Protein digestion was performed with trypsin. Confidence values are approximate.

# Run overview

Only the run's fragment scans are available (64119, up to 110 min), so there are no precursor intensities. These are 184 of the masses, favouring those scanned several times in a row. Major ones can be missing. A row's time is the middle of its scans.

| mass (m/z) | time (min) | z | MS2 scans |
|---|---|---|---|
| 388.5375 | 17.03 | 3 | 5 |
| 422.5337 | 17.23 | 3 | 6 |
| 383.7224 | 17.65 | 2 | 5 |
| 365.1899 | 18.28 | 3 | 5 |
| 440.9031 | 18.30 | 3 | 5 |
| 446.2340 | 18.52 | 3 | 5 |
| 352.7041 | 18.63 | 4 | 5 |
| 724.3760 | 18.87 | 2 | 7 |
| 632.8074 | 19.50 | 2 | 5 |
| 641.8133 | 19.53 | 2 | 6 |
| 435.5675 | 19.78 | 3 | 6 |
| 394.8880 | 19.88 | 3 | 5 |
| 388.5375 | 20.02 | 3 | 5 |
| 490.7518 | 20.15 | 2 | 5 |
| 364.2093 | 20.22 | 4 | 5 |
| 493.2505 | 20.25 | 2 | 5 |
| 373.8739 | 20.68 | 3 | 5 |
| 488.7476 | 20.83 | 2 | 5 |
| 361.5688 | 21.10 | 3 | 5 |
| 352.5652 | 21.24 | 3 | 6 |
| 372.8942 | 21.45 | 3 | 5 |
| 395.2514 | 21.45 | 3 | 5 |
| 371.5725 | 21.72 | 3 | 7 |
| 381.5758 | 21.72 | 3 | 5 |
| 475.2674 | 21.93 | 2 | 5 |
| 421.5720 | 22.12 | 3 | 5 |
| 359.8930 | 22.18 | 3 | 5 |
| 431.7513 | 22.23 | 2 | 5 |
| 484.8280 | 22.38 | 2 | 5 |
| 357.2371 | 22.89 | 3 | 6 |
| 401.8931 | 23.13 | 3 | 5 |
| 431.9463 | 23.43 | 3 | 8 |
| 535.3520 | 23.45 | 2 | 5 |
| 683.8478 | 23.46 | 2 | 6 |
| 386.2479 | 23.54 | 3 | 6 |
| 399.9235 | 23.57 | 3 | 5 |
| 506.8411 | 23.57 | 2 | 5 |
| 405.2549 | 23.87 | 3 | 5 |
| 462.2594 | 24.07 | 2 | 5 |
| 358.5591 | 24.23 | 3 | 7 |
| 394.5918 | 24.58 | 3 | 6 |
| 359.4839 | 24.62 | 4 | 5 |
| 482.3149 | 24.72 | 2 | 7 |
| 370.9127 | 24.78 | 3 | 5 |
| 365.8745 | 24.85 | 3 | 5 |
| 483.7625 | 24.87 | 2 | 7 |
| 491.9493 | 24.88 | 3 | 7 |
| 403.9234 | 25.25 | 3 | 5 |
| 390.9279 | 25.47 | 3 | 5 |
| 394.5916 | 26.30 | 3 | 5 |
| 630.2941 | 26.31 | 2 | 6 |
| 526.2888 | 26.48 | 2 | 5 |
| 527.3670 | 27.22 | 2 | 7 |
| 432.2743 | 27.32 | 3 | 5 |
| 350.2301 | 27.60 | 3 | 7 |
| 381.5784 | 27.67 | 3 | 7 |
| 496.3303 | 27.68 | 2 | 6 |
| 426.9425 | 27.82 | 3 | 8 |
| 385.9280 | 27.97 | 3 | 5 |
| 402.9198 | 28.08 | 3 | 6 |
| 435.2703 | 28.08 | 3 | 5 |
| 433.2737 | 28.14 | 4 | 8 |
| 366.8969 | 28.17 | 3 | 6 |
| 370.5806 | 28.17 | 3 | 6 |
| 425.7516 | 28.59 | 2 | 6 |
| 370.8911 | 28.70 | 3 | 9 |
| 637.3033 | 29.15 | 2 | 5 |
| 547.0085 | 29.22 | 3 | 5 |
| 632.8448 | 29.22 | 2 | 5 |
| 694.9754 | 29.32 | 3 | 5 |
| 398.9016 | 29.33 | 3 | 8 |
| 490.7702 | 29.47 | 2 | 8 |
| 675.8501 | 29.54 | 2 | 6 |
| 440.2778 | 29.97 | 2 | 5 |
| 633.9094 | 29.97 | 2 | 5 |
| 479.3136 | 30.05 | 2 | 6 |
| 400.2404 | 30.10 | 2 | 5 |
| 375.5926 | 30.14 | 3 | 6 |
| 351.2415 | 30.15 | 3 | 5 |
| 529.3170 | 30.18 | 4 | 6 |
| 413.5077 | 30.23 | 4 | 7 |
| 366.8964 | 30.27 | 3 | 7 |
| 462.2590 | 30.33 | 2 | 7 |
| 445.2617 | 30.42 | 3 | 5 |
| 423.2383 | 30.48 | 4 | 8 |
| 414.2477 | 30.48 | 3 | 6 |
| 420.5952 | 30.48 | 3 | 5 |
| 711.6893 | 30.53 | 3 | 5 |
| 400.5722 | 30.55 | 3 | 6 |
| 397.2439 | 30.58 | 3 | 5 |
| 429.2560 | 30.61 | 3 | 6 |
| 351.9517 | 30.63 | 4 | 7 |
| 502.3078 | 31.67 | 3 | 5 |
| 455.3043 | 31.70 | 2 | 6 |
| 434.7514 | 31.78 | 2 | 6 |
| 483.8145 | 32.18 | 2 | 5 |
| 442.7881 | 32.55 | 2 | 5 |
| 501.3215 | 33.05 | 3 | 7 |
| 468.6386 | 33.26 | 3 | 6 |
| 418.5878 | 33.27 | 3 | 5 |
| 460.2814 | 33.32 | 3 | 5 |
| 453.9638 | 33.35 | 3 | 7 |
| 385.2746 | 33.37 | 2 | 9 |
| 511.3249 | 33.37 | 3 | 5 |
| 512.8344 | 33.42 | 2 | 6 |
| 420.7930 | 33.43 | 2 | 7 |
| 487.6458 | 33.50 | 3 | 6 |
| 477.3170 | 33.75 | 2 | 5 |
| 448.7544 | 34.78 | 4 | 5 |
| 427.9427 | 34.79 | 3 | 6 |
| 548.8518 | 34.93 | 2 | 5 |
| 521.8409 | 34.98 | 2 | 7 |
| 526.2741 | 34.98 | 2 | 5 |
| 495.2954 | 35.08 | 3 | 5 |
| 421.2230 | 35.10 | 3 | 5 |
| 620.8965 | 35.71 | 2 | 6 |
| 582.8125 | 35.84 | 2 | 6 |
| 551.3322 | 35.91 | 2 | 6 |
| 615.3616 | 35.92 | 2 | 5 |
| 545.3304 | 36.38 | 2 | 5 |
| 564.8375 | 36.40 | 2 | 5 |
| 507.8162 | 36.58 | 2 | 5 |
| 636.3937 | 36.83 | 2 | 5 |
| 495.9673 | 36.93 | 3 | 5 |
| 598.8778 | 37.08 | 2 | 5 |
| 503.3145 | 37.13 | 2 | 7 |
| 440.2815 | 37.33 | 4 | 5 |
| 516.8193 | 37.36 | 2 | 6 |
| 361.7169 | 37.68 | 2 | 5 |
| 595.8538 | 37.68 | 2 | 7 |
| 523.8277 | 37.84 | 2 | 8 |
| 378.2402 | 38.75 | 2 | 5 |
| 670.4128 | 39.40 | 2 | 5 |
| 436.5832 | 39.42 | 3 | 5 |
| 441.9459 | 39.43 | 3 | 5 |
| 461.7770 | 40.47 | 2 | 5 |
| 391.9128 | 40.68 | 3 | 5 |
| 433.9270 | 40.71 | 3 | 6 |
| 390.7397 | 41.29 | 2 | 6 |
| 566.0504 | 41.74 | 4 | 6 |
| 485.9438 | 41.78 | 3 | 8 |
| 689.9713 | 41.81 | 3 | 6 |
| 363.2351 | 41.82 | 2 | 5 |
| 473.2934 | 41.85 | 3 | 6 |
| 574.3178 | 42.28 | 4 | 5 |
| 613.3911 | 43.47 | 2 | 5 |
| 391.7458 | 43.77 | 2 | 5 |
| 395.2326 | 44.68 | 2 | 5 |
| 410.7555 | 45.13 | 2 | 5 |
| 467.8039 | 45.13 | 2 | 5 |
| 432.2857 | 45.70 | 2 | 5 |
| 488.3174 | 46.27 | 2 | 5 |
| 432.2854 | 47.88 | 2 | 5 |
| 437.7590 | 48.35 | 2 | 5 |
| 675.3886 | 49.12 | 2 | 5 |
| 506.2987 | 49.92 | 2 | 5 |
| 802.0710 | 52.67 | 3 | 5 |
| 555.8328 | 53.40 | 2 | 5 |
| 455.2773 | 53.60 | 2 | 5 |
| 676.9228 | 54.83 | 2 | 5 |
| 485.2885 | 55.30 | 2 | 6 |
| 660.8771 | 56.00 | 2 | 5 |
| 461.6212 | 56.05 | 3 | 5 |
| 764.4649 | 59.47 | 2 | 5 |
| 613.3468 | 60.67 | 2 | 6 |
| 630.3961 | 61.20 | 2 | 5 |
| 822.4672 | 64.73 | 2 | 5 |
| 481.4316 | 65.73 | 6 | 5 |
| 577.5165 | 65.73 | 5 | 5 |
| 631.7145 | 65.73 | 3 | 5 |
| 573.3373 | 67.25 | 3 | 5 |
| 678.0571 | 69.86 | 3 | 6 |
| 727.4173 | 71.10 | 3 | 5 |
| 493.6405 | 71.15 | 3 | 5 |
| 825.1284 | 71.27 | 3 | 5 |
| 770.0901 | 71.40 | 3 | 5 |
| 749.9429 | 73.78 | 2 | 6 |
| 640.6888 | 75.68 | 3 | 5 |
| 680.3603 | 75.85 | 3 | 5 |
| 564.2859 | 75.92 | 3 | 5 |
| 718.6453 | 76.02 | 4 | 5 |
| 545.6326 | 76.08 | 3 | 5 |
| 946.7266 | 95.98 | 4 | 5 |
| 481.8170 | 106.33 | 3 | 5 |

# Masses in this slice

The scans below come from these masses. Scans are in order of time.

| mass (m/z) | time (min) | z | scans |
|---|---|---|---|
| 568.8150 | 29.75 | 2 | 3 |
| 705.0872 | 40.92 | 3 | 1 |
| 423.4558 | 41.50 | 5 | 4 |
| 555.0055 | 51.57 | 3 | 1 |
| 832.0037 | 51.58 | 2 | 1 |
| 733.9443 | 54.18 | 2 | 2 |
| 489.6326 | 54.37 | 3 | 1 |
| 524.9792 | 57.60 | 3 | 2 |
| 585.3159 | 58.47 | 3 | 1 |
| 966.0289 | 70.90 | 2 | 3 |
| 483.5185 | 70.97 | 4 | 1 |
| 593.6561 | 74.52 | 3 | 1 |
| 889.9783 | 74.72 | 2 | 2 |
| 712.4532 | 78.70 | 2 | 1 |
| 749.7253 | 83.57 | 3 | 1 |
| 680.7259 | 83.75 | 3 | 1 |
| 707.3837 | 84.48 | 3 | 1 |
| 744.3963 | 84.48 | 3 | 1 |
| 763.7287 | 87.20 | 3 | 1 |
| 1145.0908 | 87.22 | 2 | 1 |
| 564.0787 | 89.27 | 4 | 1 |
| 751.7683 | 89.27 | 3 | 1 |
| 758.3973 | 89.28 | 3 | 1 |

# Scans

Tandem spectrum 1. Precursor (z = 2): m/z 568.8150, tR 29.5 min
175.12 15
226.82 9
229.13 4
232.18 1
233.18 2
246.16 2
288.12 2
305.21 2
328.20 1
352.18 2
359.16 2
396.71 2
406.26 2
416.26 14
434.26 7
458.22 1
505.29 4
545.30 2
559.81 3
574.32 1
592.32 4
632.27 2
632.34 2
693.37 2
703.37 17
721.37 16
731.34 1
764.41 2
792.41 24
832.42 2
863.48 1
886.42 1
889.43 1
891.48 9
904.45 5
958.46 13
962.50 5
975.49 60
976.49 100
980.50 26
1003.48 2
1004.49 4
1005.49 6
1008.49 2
Labelled peaks: 175.12 = y1 +R | 246.16 = y2 +A | 416.26 = y4 +AV | 545.30 = y5 +E | 632.34 = y6 +S | 703.37 = y7 +A | 434.26 = b1 +[+304.2071]-E | 505.29 = b2 +A | 592.32 = b3 +S | 721.37 = b4 +E | 792.41 = b5 +A | 891.48 = b6 +V | 962.50 = b7 +A | 229.13 = y2-NH3 | 328.20 = y3-NH3 | 574.32 = b3-H2O | 406.26 = a1 | 693.37 = a4 | 764.41 = a5 | 863.48 = a6 | 559.81 = prec-H2O++ | 288.12 = int. ASE | 359.16 = int. ASEA | 305.21 = cleaved tag
Top hit: [+304.2071]-EASEAVAR (prob. 0.99)

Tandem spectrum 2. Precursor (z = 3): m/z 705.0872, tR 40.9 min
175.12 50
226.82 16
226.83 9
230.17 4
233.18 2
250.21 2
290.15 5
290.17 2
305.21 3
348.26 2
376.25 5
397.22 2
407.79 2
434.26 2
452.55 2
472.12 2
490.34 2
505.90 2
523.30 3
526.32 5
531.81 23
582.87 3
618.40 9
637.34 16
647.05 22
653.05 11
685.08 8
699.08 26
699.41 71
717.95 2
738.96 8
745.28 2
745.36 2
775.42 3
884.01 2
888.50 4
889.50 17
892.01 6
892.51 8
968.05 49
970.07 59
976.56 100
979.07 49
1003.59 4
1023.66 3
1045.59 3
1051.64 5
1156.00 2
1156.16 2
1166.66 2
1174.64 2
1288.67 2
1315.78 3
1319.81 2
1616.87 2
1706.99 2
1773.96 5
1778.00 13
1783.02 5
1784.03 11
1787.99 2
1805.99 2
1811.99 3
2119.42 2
Labelled peaks: 175.12 = y1 +R | 290.15 = y2 +D | 637.34 = y5 +PLH | 397.22 = y6++ +R | 892.51 = y7 +V | 531.81 = y9++ +IG | 376.25 = b1 +[+304.2071]-A | 1051.64 = b4 +K[+304.2071]NE | 526.32 = b4++ | 582.87 = b5++ +I | 738.96 = b8++ +GVR | 970.07 = b12++ | 1045.59 = y9-NH3 | 523.30 = y9-NH3++ | 1174.64 = y10-NH3 | 1288.67 = y11-NH3 | 348.26 = a1 | 699.08 = prec-H2O+++ | 699.41 = prec-NH3+++ | 305.21 = cleaved tag
Top hit: [+304.2071]-AK[+304.2071]NEIGVRPLHDR (prob. 0.99)

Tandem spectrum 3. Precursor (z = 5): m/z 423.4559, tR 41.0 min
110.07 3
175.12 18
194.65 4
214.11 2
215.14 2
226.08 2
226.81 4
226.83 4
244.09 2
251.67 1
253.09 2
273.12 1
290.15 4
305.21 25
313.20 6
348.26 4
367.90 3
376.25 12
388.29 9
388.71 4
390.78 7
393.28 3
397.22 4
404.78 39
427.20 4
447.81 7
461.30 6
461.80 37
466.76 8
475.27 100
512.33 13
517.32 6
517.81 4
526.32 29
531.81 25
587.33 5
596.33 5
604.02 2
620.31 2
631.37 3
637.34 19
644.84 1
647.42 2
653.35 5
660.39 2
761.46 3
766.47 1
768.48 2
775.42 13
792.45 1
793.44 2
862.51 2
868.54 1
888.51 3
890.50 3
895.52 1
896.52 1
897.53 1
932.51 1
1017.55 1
Same neutral mass as scan 2, at another charge and at about the same time. The peaks in common include scan 2's b1, b4++, y1, y2, y5, y6++ and y9++.
Labelled peaks: 175.12 = y1 +R | 290.15 = y2 +D | 427.20 = y3 +H | 214.11 = y3++ | 637.34 = y5 +PL | 793.44 = y6 +R | 397.22 = y6++ | 475.27 = y8++ +GV | 531.81 = y9++ +I | 596.33 = y10++ +E | 653.35 = y11++ +N | 376.25 = b1 +[+304.2071]-A | 404.78 = b2++ +K[+304.2071] | 461.80 = b3++ +N | 526.32 = b4++ +E | 273.12 = y2-NH3 | 620.31 = y5-NH3 | 388.71 = y6-NH3++ | 932.51 = y8-NH3 | 466.76 = y8-NH3++ | 587.33 = y10-H2O++ | 644.84 = y11-NH3++ | 517.32 = b4-H2O++ | 517.81 = b4-NH3++ | 348.26 = a1 | 226.08 = int. NE-H2O | 244.09 = int. NE | 253.09 = int. HD | 313.20 = int. GVR | 110.07 = H immonium | 305.21 = cleaved tag
Top hit: [+304.2071]-AK[+304.2071]NEIGVRPLHDR (prob. 0.99)

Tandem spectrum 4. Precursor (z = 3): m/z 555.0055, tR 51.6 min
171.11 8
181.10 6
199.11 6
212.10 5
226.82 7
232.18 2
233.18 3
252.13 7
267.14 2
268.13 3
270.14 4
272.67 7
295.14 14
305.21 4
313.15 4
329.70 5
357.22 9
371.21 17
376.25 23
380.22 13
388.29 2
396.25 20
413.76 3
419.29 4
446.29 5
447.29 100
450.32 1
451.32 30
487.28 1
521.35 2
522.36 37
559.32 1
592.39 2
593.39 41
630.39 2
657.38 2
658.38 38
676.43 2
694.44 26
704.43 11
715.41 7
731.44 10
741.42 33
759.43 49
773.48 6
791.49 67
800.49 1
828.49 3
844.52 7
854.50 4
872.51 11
Labelled peaks: 451.32 = y1 +K[+304.2071] | 522.36 = y2 +A | 593.39 = y3 +A | 694.44 = y4 +T | 791.49 = y5 +P | 396.25 = y5++ | 376.25 = b1 +[+304.2071]-A | 447.29 = b2 +A | 658.38 = b4 +PN | 759.43 = b5 +T | 872.51 = b6 +I | 676.43 = y4-H2O | 773.48 = y5-H2O | 741.42 = b5-H2O | 854.50 = b6-H2O | 419.29 = a2 | 630.39 = a4 | 731.44 = a5 | 844.52 = a6 | 171.11 = int. PT-CO | 181.10 = int. PT-H2O | 199.11 = int. PT | 212.10 = int. PN | 252.13 = int. PTA-H2O | 270.14 = int. PTA | 295.14 = int. PNT-H2O | 313.15 = int. PNT | 305.21 = cleaved tag
Top hit: [+304.2071]-AAPNTIPTAAK[+304.2071] (prob. 0.99)

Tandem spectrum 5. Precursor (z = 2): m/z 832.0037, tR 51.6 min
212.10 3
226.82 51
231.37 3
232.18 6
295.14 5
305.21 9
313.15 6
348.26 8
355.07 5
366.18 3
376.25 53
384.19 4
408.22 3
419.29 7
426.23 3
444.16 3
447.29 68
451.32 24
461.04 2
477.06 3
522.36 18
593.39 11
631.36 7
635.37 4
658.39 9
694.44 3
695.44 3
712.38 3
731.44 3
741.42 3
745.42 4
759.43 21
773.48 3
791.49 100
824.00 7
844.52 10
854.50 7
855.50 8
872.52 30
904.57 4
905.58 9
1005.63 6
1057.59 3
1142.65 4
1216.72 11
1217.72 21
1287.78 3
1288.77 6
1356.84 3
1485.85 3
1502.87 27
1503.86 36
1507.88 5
Same neutral mass as scan 4, at another charge and at about the same time. Recurring here: scan 4's b4, b5, b6, y1, y2, y3, y4 and y5.
Labelled peaks: 451.32 = y1 +K[+304.2071] | 522.36 = y2 +A | 593.39 = y3 +A | 694.44 = y4 +T | 791.49 = y5 +P | 904.57 = y6 +I | 1005.63 = y7 +T | 1216.72 = y9 +PN | 376.25 = b1 +[+304.2071]-A | 447.29 = b2 +A | 658.39 = b4 +PN | 759.43 = b5 +T | 872.52 = b6 +I | 773.48 = y5-H2O | 741.42 = b5-H2O | 854.50 = b6-H2O | 348.26 = a1 | 419.29 = a2 | 731.44 = a5 | 844.52 = a6 | 212.10 = int. PN | 295.14 = int. PNT-H2O | 313.15 = int. PNT | 384.19 = int. APNT | 426.23 = int. PNTI | 305.21 = cleaved tag
Top hit: [+304.2071]-AAPNTIPTAAK[+304.2071] (prob. 0.99)

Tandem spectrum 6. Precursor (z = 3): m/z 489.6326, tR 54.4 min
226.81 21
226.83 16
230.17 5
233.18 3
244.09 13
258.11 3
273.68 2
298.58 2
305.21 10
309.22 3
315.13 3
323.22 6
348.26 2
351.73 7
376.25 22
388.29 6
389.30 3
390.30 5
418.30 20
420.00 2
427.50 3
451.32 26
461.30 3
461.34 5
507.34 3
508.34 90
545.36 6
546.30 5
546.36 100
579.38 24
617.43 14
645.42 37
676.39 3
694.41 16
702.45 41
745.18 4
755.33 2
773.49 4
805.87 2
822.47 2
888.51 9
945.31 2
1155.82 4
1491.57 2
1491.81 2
Labelled peaks: 451.32 = y1 +K[+304.2071] | 508.34 = y2 +G | 579.38 = y3 +A | 694.41 = y4 +D | 822.47 = y6 +GA | 418.30 = b1 +[+304.2071]-L | 546.36 = b3 +AG | 645.42 = b4 +V | 702.45 = b5 +G | 773.49 = b6 +A | 888.51 = b7 +D | 676.39 = y4-H2O | 390.30 = a1 | 461.34 = a2 | 617.43 = a4 | 244.09 = int. GAD | 258.11 = int. ADA | 315.13 = int. GADA | 305.21 = cleaved tag
Top hit: [+304.2071]-LAGVGADAGK[+304.2071] (prob. 0.99)

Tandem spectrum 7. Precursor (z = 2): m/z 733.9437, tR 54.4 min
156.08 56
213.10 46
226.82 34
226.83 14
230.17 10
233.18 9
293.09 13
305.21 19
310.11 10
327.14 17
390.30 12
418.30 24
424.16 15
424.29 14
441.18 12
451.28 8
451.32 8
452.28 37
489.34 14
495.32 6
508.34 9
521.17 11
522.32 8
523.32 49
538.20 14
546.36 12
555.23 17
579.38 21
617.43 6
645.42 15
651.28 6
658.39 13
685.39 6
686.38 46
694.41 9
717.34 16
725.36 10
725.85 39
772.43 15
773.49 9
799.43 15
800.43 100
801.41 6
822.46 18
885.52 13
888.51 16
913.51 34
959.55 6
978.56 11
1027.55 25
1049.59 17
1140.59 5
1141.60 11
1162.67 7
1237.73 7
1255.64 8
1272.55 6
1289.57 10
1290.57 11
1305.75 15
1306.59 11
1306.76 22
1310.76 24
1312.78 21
The same neutral mass as scan 6, at another charge and at about the same time. Shared peaks include scan 6's b4, b6, b7, y1, y2, y3, y4 and y6.
Labelled peaks: 451.32 = y1 +K[+304.2071] | 508.34 = y2 +G | 579.38 = y3 +A | 694.41 = y4 +D | 822.46 = y6 +GA | 978.56 = y8 +GV | 1049.59 = y9 +A | 418.30 = b1 +[+304.2071]-L | 489.34 = b2 +A | 546.36 = b3 +G | 645.42 = b4 +V | 773.49 = b6 +GA | 888.51 = b7 +D | 959.55 = b8 +A | 390.30 = a1 | 617.43 = a4 | 305.21 = cleaved tag
Top hit: [+304.2071]-LAGVGADAGK[+304.2071] (prob. 0.99)

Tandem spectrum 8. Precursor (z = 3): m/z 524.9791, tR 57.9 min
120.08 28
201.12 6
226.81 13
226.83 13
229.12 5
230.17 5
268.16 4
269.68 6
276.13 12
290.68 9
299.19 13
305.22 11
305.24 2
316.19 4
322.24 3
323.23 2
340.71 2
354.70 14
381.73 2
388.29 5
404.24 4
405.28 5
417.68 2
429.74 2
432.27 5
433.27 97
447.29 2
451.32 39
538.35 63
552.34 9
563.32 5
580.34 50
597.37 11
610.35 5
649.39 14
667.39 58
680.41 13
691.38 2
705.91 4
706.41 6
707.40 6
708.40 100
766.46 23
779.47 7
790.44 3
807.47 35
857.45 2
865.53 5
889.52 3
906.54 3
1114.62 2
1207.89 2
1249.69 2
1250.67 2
Labelled peaks: 451.32 = y1 +K[+304.2071] | 538.35 = y2 +S | 269.68 = y2++ | 667.39 = y3 +E | 766.46 = y4 +V | 865.53 = y5 +V | 433.27 = b1 +[+304.2071]-Q | 580.34 = b2 +F | 708.40 = b3 +Q | 807.47 = b4 +V | 906.54 = b5 +V | 649.39 = y3-H2O | 563.32 = b2-NH3 | 691.38 = b3-NH3 | 790.44 = b4-NH3 | 889.52 = b5-NH3 | 405.28 = a1 | 552.34 = a2 | 680.41 = a3 | 779.47 = a4 | 201.12 = int. VE-CO | 229.12 = int. VE | 276.13 = int. FQ | 120.08 = F immonium | 305.22 = cleaved tag
Top hit: [+304.2071]-QFQVVESK[+304.2071] (prob. 0.99)

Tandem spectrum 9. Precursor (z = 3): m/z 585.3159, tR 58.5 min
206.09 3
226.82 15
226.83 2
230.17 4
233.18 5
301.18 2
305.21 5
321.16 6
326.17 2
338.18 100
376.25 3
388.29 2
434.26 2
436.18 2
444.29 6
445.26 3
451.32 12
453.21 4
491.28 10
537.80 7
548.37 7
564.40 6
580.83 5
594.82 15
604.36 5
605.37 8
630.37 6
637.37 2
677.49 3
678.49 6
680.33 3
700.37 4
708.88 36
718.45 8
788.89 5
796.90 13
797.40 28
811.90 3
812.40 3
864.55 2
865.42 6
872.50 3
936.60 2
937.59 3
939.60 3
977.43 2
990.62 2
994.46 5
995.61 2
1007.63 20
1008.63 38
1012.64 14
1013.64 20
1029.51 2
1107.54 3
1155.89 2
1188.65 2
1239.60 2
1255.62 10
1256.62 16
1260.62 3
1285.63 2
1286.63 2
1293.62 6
Labelled peaks: 338.18 = y2 +YR | 453.21 = y3 +D | 680.33 = y5 +NI | 865.42 = y7 +AN | 994.46 = y8 +E | 1107.54 = y9 +L | 1293.62 = y10 +W | 445.26 = b4++ | 537.80 = b6++ +AN | 1188.65 = b7 +N | 594.82 = b7++ | 708.88 = b9++ +ID | 321.16 = y2-NH3 | 436.18 = y3-NH3 | 977.43 = y8-NH3 | 630.37 = b2-NH3 | 872.50 = b4-NH3 | 700.37 = b9-NH3++ | 305.21 = cleaved tag
Top hit: [+304.2071]-RWLEANNIDYR (prob. 0.99)

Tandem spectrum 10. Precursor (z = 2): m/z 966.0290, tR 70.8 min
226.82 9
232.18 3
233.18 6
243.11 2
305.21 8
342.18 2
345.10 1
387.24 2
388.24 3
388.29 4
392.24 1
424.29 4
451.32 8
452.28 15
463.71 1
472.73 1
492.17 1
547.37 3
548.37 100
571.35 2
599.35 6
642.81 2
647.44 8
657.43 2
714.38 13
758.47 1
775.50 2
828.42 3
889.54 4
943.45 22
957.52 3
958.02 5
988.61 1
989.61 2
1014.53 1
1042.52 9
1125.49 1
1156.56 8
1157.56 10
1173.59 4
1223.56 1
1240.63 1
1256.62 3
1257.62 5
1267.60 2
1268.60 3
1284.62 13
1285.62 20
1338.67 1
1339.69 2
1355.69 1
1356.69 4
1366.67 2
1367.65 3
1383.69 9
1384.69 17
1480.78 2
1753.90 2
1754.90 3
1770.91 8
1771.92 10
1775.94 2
Labelled peaks: 451.32 = y1 +K[+304.2071] | 548.37 = y2 +P | 647.44 = y3 +V | 775.50 = y4 +Q | 889.54 = y5 +N | 988.61 = y6 +V | 452.28 = b1 +[+304.2071]-F | 599.35 = b2 +F | 714.38 = b3 +D | 828.42 = b4 +N | 943.45 = b5 +D | 1042.52 = b6 +V | 1156.56 = b7 +N | 1284.62 = b8 +Q | 1383.69 = b9 +V | 758.47 = y4-NH3 | 1267.60 = b8-NH3 | 424.29 = a1 | 571.35 = a2 | 1256.62 = a8 | 1355.69 = a9 | 957.52 = prec-NH3++ | 243.11 = int. NQ | 342.18 = int. VNQ | 345.10 = int. DND | 492.17 = int. FDND | 305.21 = cleaved tag | 958.02 = prec-NH3++ isotope | 1157.56 = b7 isotope | 1268.60 = b8-NH3 isotope
Top hit: [+304.2071]-FFDNDVNQVPK[+304.2071] (prob. 0.99)

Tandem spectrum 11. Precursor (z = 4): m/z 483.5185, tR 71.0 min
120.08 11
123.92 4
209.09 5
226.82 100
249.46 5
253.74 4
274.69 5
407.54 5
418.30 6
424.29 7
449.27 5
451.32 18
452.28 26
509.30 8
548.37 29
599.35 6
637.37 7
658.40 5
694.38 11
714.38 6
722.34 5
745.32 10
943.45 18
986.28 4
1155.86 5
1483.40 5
The same neutral mass as scan 10, in a different charge state and at about the same time. Shared peaks include scan 10's b1, b2, b3, b5, y1 and y2.
Labelled peaks: 451.32 = y1 +K[+304.2071] | 548.37 = y2 +P | 274.69 = y2++ | 452.28 = b1 +[+304.2071]-F | 599.35 = b2 +F | 714.38 = b3 +D | 943.45 = b5 +ND | 424.29 = a1 | 120.08 = F immonium
Top hit: [+304.2071]-FFDNDVNQVPK[+304.2071] (prob. 0.99)

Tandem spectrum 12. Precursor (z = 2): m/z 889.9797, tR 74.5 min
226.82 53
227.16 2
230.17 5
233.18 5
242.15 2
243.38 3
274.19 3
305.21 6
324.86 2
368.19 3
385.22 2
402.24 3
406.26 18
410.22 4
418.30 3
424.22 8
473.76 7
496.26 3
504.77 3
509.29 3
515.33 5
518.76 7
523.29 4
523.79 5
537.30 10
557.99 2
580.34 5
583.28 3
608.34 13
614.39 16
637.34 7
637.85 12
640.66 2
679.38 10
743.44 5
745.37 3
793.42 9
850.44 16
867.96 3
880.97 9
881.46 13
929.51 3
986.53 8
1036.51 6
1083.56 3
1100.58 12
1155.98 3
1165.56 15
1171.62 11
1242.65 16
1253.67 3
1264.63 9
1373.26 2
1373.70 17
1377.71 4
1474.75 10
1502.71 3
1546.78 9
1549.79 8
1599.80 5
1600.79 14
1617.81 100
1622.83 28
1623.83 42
Labelled peaks: 274.19 = y2 +VR | 402.24 = y3 +Q | 515.33 = y4 +I | 614.39 = y5 +V | 743.44 = y6 +E | 929.51 = y7 +W | 986.53 = y8 +G | 1100.58 = y9 +N | 1171.62 = y10 +A | 1242.65 = y11 +A | 1373.70 = y12 +M | 406.26 = b1 +[+304.2071]-T | 537.30 = b2 +M | 608.34 = b3 +A | 679.38 = b4 +A | 793.42 = b5 +N | 850.44 = b6 +G | 1036.51 = b7 +W | 1165.56 = b8 +E | 1264.63 = b9 +V | 1377.71 = b10 +I | 385.22 = y3-NH3 | 1083.56 = y9-NH3 | 580.34 = a3 | 880.97 = prec-H2O++ | 881.46 = prec-NH3++ | 305.21 = cleaved tag
Top hit: [+304.2071]-TMAANGWEVIQVR (prob. 0.99)

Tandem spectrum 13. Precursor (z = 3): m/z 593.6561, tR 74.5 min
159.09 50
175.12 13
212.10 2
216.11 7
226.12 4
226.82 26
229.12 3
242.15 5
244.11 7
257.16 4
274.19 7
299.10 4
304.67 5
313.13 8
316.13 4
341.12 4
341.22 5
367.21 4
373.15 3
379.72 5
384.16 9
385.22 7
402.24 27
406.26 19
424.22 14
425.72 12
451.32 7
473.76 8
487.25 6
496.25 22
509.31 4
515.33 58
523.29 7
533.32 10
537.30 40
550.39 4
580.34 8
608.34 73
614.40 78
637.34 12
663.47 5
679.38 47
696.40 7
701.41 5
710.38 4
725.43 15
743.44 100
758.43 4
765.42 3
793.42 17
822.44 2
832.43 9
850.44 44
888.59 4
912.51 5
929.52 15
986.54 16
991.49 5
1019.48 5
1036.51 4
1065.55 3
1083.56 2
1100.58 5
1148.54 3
The same neutral mass as scan 12, at another charge and at about the same time. Recurring here: scan 12's y2, y3, y4, y5, y6, y7, y8 and y9.
Labelled peaks: 175.12 = y1 +R | 274.19 = y2 +V | 402.24 = y3 +Q | 515.33 = y4 +I | 614.40 = y5 +V | 743.44 = y6 +E | 929.52 = y7 +W | 986.54 = y8 +G | 1100.58 = y9 +N | 406.26 = b1 +[+304.2071]-T | 537.30 = b2 +M | 608.34 = b3 +A | 679.38 = b4 +A | 793.42 = b5 +N | 850.44 = b6 +G | 1036.51 = b7 +W | 257.16 = y2-NH3 | 385.22 = y3-NH3 | 725.43 = y6-H2O | 1083.56 = y9-NH3 | 832.43 = b6-H2O | 1148.54 = b8-NH3 | 509.31 = a2 | 580.34 = a3 | 765.42 = a5 | 822.44 = a6 | 216.11 = int. GW-CO | 229.12 = int. EV | 242.15 = int. IQ | 244.11 = int. GW | 316.13 = int. WE | 341.22 = int. VIQ | 373.15 = int. GWE | 159.09 = W immonium
Top hit: [+304.2071]-TMAANGWEVIQVR (prob. 0.99)

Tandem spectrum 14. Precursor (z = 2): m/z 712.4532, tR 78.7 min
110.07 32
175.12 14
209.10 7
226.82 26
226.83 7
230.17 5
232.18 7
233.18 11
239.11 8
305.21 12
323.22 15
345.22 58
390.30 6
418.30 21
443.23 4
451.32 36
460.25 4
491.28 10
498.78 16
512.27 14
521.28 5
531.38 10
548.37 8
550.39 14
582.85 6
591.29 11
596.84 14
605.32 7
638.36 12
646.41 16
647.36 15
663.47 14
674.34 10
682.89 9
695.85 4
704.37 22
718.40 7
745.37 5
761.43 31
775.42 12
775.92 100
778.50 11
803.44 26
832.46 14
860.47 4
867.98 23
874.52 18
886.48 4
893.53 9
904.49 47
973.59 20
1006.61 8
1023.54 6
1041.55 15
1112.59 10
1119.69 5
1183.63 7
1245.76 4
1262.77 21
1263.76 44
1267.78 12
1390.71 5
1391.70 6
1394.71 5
Labelled peaks: 451.32 = y1 +K[+304.2071] | 550.39 = y2 +V | 663.47 = y3 +I | 778.50 = y4 +D | 893.53 = y5 +D | 1006.61 = y6 +I | 418.30 = b1 +[+304.2071]-L | 531.38 = b2 +I | 646.41 = b3 +D | 761.43 = b4 +D | 874.52 = b5 +I | 973.59 = b6 +V | 390.30 = a1 | 305.21 = cleaved tag
Top hit: [+304.2071]-LIDDIVK[+304.2071] (prob. 0.95)

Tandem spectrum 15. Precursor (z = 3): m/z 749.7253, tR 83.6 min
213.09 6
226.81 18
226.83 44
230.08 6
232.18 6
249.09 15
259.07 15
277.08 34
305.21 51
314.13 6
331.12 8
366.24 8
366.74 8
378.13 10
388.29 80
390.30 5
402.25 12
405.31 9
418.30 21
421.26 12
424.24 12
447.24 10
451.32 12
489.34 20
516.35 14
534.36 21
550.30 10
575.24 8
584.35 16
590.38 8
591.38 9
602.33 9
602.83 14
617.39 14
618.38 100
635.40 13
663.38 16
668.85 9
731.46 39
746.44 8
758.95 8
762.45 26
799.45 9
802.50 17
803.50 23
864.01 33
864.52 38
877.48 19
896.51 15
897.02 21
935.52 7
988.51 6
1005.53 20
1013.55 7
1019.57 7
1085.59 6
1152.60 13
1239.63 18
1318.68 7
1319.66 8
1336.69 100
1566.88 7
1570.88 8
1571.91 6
Labelled peaks: 421.26 = y3 +FVR | 550.30 = y4 +E | 663.38 = y5 +L | 762.45 = y6 +V | 877.48 = y7 +D | 1005.53 = y8 +Q | 1152.60 = y9 +F | 1239.63 = y10 +S | 1336.69 = y11 +P | 668.85 = y11++ | 935.52 = y13++ +TK[+304.2071] | 277.08 = b2 +M[+15.9949]E | 378.13 = b3 +T | 988.51 = y8-NH3 | 1318.68 = y11-H2O | 1319.66 = y11-NH3 | 213.09 = b2-CH4SO | 259.07 = b2-H2O | 314.13 = b3-CH4SO | 447.24 = b5-H2O++ | 249.09 = a2 | 575.24 = int. PSFQD | 635.40 = int. TTK[+304.2071] | 305.21 = cleaved tag
Top hit: M[+15.9949]ETTK[+304.2071]PSFQDVLEFVR (prob. 0.99)

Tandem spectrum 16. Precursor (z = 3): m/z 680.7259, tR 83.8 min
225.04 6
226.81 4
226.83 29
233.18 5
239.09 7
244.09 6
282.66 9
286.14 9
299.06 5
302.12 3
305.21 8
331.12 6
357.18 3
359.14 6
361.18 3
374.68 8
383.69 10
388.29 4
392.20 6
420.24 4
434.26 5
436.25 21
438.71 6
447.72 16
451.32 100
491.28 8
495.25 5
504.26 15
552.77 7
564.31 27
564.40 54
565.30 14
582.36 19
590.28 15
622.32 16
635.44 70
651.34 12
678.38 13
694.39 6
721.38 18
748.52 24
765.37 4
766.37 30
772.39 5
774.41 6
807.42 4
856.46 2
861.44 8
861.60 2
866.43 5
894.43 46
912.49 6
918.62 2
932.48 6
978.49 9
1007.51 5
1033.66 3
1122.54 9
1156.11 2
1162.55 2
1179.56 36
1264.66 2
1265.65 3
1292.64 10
Labelled peaks: 451.32 = y1 +K[+304.2071] | 564.40 = y2 +L | 635.44 = y3 +A | 748.52 = y4 +I | 861.60 = y5 +L | 918.62 = y6 +G | 1033.66 = y7 +D | 436.25 = b1 +[+304.2071]-M | 564.31 = b2 +Q | 651.34 = b3 +S | 766.37 = b4 +D | 894.43 = b5 +Q | 1007.51 = b6 +L | 1122.54 = b7 +D | 1179.56 = b8 +G | 1292.64 = b9 +L | 866.43 = a5 | 244.09 = int. DQ | 286.14 = int. LDG | 331.12 = int. QSD | 357.18 = int. DQL | 305.21 = cleaved tag
Top hit: [+304.2071]-MQSDQLDGLIALK[+304.2071] (prob. 0.99)

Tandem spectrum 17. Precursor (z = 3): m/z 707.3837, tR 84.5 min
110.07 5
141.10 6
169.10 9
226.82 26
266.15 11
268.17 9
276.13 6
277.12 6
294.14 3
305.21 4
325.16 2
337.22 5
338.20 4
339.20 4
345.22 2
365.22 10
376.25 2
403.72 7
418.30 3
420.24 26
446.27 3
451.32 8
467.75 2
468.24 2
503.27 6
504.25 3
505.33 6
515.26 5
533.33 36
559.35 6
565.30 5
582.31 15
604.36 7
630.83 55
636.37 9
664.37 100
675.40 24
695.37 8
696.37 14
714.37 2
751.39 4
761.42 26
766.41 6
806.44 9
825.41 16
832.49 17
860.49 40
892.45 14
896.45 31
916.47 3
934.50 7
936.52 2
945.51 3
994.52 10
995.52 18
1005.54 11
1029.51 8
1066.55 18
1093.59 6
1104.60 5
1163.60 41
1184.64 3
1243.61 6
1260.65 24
Labelled peaks: 345.22 = y3 +GLR | 446.27 = y4 +T | 696.37 = y6 +YS | 825.41 = y7 +E | 896.45 = y8 +A | 995.52 = y9 +V | 1066.55 = y10 +A | 1163.60 = y11 +P | 582.31 = y11++ | 1260.65 = y12 +P | 630.83 = y12++ | 420.24 = b1 +[+304.2071]-D | 533.33 = b2 +L | 664.37 = b3 +M | 761.42 = b4 +P | 860.49 = b5 +V | 505.33 = a2 | 636.37 = a3 | 832.49 = a5 | 141.10 = int. PA-CO | 169.10 = int. PA | 266.15 = int. PPA | 268.17 = int. PAV | 339.20 = int. PAVA | 365.22 = int. VPPA | 468.24 = int. PAVAE | 565.30 = int. PPAVAE | 305.21 = cleaved tag
Top hit: [+304.2071]-DLMPVPPAVAEYSTGLR (prob. 0.99)

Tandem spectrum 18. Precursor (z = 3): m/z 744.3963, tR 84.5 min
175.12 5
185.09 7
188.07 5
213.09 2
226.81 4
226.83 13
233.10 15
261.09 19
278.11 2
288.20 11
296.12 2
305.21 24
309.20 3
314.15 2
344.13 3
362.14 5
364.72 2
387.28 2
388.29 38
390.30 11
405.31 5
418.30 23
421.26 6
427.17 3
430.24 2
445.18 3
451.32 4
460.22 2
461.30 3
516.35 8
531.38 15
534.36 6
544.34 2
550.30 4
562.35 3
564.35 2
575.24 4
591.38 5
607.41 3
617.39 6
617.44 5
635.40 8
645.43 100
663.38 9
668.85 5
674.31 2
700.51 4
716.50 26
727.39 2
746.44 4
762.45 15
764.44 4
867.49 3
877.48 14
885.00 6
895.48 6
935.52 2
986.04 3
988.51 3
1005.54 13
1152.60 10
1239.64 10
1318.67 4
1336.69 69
Compared with scan 15, the neutral mass is about 15.99 Da lighter. Shared peaks include scan 15's y6, y7, y8, y9, y10, y11, y11++ and y13++. Moved by the same mass: scan 15's b2 to 261.09, b3 to 362.14.
Labelled peaks: 175.12 = y1 +R | 421.26 = y3 +FV | 550.30 = y4 +E | 663.38 = y5 +L | 762.45 = y6 +V | 877.48 = y7 +D | 1005.54 = y8 +Q | 1152.60 = y9 +F | 1239.64 = y10 +S | 1336.69 = y11 +P | 668.85 = y11++ | 885.00 = y12++ +K[+304.2071] | 935.52 = y13++ +T | 986.04 = y14++ +T | 261.09 = b2 +ME | 362.14 = b3 +T | 895.48 = b5 +TK[+304.2071] | 430.24 = y7-H2O++ | 988.51 = y8-NH3 | 1318.67 = y11-H2O | 344.13 = b3-H2O | 445.18 = b4-H2O | 233.10 = a2 | 867.49 = a5 | 460.22 = int. PSFQ | 575.24 = int. PSFQD | 617.39 = int. K[+304.2071]PS | 635.40 = int. TTK[+304.2071] | 674.31 = int. PSFQDV | 764.44 = int. ETTK[+304.2071] | 305.21 = cleaved tag
Top hit: METTK[+304.2071]PSFQDVLEFVR (prob. 0.99)

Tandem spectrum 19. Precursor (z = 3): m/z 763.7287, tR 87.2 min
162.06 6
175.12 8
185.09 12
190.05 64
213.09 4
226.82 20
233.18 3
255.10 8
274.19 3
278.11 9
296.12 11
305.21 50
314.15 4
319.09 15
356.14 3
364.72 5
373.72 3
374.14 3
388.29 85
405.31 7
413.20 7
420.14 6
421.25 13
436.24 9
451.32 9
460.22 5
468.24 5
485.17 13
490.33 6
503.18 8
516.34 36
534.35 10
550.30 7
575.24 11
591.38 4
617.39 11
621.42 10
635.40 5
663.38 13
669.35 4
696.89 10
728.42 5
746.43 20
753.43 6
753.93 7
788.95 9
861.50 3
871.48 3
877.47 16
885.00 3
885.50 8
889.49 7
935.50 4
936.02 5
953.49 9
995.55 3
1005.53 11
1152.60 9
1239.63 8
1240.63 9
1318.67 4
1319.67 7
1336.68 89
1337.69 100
Against scan 15, the neutral mass is about 42.01 Da heavier. The peaks in common include scan 15's y3, y4, y5, y7, y8, y9, y10 and y11. Moved by the same mass: scan 15's b2 to 319.09, b3 to 420.14.
Labelled peaks: 175.12 = y1 +R | 274.19 = y2 +V | 421.25 = y3 +F | 550.30 = y4 +E | 663.38 = y5 +L | 877.47 = y7 +DV | 1005.53 = y8 +Q | 1152.60 = y9 +F | 1239.63 = y10 +S | 1336.68 = y11 +P | 885.00 = y12++ +K[+304.2071] | 190.05 = b1 +[+42.0106]-M[+15.9949] | 319.09 = b2 +E | 420.14 = b3 +T | 953.49 = b5 +TK[+304.2071] | 1318.67 = y11-H2O | 255.10 = b2-CH4SO | 356.14 = b3-CH4SO | 503.18 = b4-H2O | 889.49 = b5-CH4SO | 468.24 = b5-H2O++ | 162.06 = a1 | 460.22 = int. PSFQ | 575.24 = int. PSFQD | 617.39 = int. K[+304.2071]PS | 635.40 = int. TTK[+304.2071] | 305.21 = cleaved tag | 1240.63 = y10 isotope | 1319.67 = y11-H2O isotope | 1337.69 = y11 isotope
Top hit: [+42.0106]-M[+15.9949]ETTK[+304.2071]PSFQDVLEFVR (prob. 0.99)

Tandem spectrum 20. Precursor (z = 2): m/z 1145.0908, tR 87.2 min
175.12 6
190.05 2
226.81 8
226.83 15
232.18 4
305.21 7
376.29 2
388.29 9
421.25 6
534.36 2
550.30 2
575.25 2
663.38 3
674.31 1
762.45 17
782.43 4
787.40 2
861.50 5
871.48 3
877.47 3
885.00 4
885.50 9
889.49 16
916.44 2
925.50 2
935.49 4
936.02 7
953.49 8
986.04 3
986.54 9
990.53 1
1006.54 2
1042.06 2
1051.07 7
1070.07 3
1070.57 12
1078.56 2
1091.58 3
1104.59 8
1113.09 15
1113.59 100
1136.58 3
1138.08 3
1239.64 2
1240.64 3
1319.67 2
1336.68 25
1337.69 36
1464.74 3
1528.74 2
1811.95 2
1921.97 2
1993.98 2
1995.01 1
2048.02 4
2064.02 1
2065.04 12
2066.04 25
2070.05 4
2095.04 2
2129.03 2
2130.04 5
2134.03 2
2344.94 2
The same neutral mass as scan 19, in a different charge state and at about the same time. Recurring here: scan 19's y1, y3, y4, y5, y7, y10, y11 and y12++.
Labelled peaks: 175.12 = y1 +R | 421.25 = y3 +FV | 550.30 = y4 +E | 663.38 = y5 +L | 762.45 = y6 +V | 877.47 = y7 +D | 1239.64 = y10 +SFQ | 1336.68 = y11 +P | 885.00 = y12++ +K[+304.2071] | 986.04 = y14++ +TT | 190.05 = b1 +[+42.0106]-M[+15.9949] | 953.49 = b5 | 889.49 = b5-CH4SO | 935.49 = b5-H2O | 986.54 = b6-CH4SO | 925.50 = a5 | 1113.09 = prec-CH4SO++ | 1136.58 = prec-NH3++ | 305.21 = cleaved tag | 1337.69 = y11 isotope
Top hit: [+42.0106]-M[+15.9949]ETTK[+304.2071]PSFQDVLEFVR (prob. 0.99)

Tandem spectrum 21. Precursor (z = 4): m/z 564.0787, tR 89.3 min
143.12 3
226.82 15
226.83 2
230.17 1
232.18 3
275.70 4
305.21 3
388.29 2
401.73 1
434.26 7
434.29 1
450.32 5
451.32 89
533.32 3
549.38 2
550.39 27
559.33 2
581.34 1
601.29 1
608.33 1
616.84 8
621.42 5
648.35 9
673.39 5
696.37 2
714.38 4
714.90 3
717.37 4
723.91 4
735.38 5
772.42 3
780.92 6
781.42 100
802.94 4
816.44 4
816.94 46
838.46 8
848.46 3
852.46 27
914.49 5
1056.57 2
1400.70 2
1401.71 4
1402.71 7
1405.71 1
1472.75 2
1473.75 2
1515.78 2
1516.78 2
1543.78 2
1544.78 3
Labelled peaks: 451.32 = y1 +K[+304.2071] | 550.39 = y2 +V | 275.70 = y2++ | 621.42 = y3 +A | 434.26 = b1 +[+304.2071]-E | 533.32 = b2 +V | 648.35 = b3 +D | 735.38 = b4 +S | 848.46 = b5 +I | 559.33 = b7++ +IR | 616.84 = b8++ +D | 673.39 = b9++ +L | 723.91 = b10++ +T | 781.42 = b11++ +D | 816.94 = b12++ +A | 852.46 = b13++ +A | 434.29 = y1-NH3 | 717.37 = b4-H2O | 608.33 = b8-NH3++ | 714.90 = b10-H2O++ | 772.42 = b11-H2O++ | 305.21 = cleaved tag
Top hit: [+304.2071]-EVDSIIRDLTDAAVK[+304.2071] (prob. 0.99)

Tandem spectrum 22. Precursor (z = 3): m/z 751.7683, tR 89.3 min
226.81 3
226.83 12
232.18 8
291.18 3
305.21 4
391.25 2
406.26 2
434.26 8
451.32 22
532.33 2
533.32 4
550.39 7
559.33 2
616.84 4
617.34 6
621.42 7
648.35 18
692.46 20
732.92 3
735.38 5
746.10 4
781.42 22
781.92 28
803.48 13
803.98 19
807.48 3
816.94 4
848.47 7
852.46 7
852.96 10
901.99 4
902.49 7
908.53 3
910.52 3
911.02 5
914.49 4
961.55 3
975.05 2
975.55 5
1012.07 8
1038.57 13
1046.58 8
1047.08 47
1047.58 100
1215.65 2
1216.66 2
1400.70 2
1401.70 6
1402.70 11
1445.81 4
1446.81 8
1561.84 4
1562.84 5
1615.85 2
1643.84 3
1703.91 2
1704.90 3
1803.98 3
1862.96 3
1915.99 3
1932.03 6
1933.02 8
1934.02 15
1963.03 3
Same neutral mass as scan 21, at another charge and at about the same time. Recurring here: that scan's b7++, b8++, b11++, b12++, b13++, y1, y2 and y3.
Labelled peaks: 451.32 = y1 +K[+304.2071] | 550.39 = y2 +V | 621.42 = y3 +A | 692.46 = y4 +A | 807.48 = y5 +D | 908.53 = y6 +T | 803.48 = y12++ | 910.52 = y14++ +VD | 434.26 = b1 +[+304.2071]-E | 533.32 = b2 +V | 648.35 = b3 +D | 735.38 = b4 +S | 848.47 = b5 +I | 961.55 = b6 +I | 559.33 = b7++ +R | 616.84 = b8++ +D | 1446.81 = b10 +LT | 1561.84 = b11 +D | 781.42 = b11++ | 816.94 = b12++ +A | 1703.91 = b13 +A | 852.46 = b13++ | 901.99 = b14++ +V | 1215.65 = b8-NH3 | 1615.85 = b12-NH3 | 406.26 = a1 | 746.10 = prec-NH3+++ | 305.21 = cleaved tag | 781.92 = b11++ isotope | 803.98 = y12++ isotope | 852.96 = b13++ isotope | 902.49 = b14++ isotope | 1216.66 = b8-NH3 isotope | 1562.84 = b11 isotope | 1704.90 = b13 isotope
Top hit: [+304.2071]-EVDSIIRDLTDAAVK[+304.2071] (prob. 0.99)

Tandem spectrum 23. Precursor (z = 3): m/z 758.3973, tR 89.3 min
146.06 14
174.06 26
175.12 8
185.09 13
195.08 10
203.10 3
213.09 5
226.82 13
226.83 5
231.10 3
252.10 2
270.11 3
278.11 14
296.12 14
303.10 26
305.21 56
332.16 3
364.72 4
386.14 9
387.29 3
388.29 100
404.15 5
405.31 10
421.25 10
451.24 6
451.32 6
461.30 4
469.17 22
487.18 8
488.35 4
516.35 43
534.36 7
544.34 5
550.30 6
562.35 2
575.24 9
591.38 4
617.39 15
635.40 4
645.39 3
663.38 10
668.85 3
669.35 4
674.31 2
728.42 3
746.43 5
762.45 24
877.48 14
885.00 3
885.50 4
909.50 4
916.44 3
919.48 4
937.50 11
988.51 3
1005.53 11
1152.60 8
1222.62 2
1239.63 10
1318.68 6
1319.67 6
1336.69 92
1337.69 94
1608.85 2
Compared with scan 19, the neutral mass is about 15.99 Da lighter. Shared peaks include that scan's y4, y5, y7, y8, y9, y10, y11 and y12++. Shifted by that mass: scan 19's b1 to 174.06, b2 to 303.10, b3 to 404.15, b5 to 937.50.
Labelled peaks: 175.12 = y1 +R | 421.25 = y3 +FV | 550.30 = y4 +E | 663.38 = y5 +L | 762.45 = y6 +V | 877.48 = y7 +D | 1005.53 = y8 +Q | 1152.60 = y9 +F | 1239.63 = y10 +S | 1336.69 = y11 +P | 668.85 = y11++ | 885.00 = y12++ +K[+304.2071] | 174.06 = b1 +[+42.0106]-M | 303.10 = b2 +E | 404.15 = b3 +T | 937.50 = b5 +TK[+304.2071] | 988.51 = y8-NH3 | 1222.62 = y10-NH3 | 1318.68 = y11-H2O | 386.14 = b3-H2O | 487.18 = b4-H2O | 919.48 = b5-H2O | 146.06 = a1 | 909.50 = a5 | 332.16 = int. PSF | 575.24 = int. PSFQD | 617.39 = int. K[+304.2071]PS | 635.40 = int. TTK[+304.2071] | 674.31 = int. PSFQDV | 305.21 = cleaved tag | 669.35 = y11++ isotope | 885.50 = y12++ isotope | 1319.67 = y11-H2O isotope | 1337.69 = y11 isotope
Top hit: [+42.0106]-METTK[+304.2071]PSFQDVLEFVR (prob. 0.99)

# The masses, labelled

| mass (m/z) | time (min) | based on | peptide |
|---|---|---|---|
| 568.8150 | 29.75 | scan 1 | [+304.2071]-EASEAVAR |
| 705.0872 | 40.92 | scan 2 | [+304.2071]-AK[+304.2071]NEIGVRPLHDR |
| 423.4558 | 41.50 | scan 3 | [+304.2071]-AK[+304.2071]NEIGVRPLHDR |
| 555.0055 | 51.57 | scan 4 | [+304.2071]-AAPNTIPTAAK[+304.2071] |
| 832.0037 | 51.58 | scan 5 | [+304.2071]-AAPNTIPTAAK[+304.2071] |
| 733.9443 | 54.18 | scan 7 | [+304.2071]-LAGVGADAGK[+304.2071] |
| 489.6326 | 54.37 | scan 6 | [+304.2071]-LAGVGADAGK[+304.2071] |
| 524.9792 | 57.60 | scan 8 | [+304.2071]-QFQVVESK[+304.2071] |
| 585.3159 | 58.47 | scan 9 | [+304.2071]-RWLEANNIDYR |
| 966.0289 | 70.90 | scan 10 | [+304.2071]-FFDNDVNQVPK[+304.2071] |
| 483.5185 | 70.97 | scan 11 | [+304.2071]-FFDNDVNQVPK[+304.2071] |
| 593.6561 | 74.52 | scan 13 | [+304.2071]-TMAANGWEVIQVR |
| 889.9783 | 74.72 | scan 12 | [+304.2071]-TMAANGWEVIQVR |
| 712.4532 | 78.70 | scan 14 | [+304.2071]-LIDDIVK[+304.2071] |
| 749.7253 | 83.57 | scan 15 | M[+15.9949]ETTK[+304.2071]PSFQDVLEFVR |
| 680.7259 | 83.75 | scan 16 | [+304.2071]-MQSDQLDGLIALK[+304.2071] |
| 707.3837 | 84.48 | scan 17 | [+304.2071]-DLMPVPPAVAEYSTGLR |
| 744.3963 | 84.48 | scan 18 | METTK[+304.2071]PSFQDVLEFVR |
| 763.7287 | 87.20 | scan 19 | [+42.0106]-M[+15.9949]ETTK[+304.2071]PSFQDVLEFVR |
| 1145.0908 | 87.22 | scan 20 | [+42.0106]-M[+15.9949]ETTK[+304.2071]PSFQDVLEFVR |
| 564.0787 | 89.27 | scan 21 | [+304.2071]-EVDSIIRDLTDAAVK[+304.2071] |
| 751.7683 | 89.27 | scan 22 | [+304.2071]-EVDSIIRDLTDAAVK[+304.2071] |
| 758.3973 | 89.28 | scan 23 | [+42.0106]-METTK[+304.2071]PSFQDVLEFVR |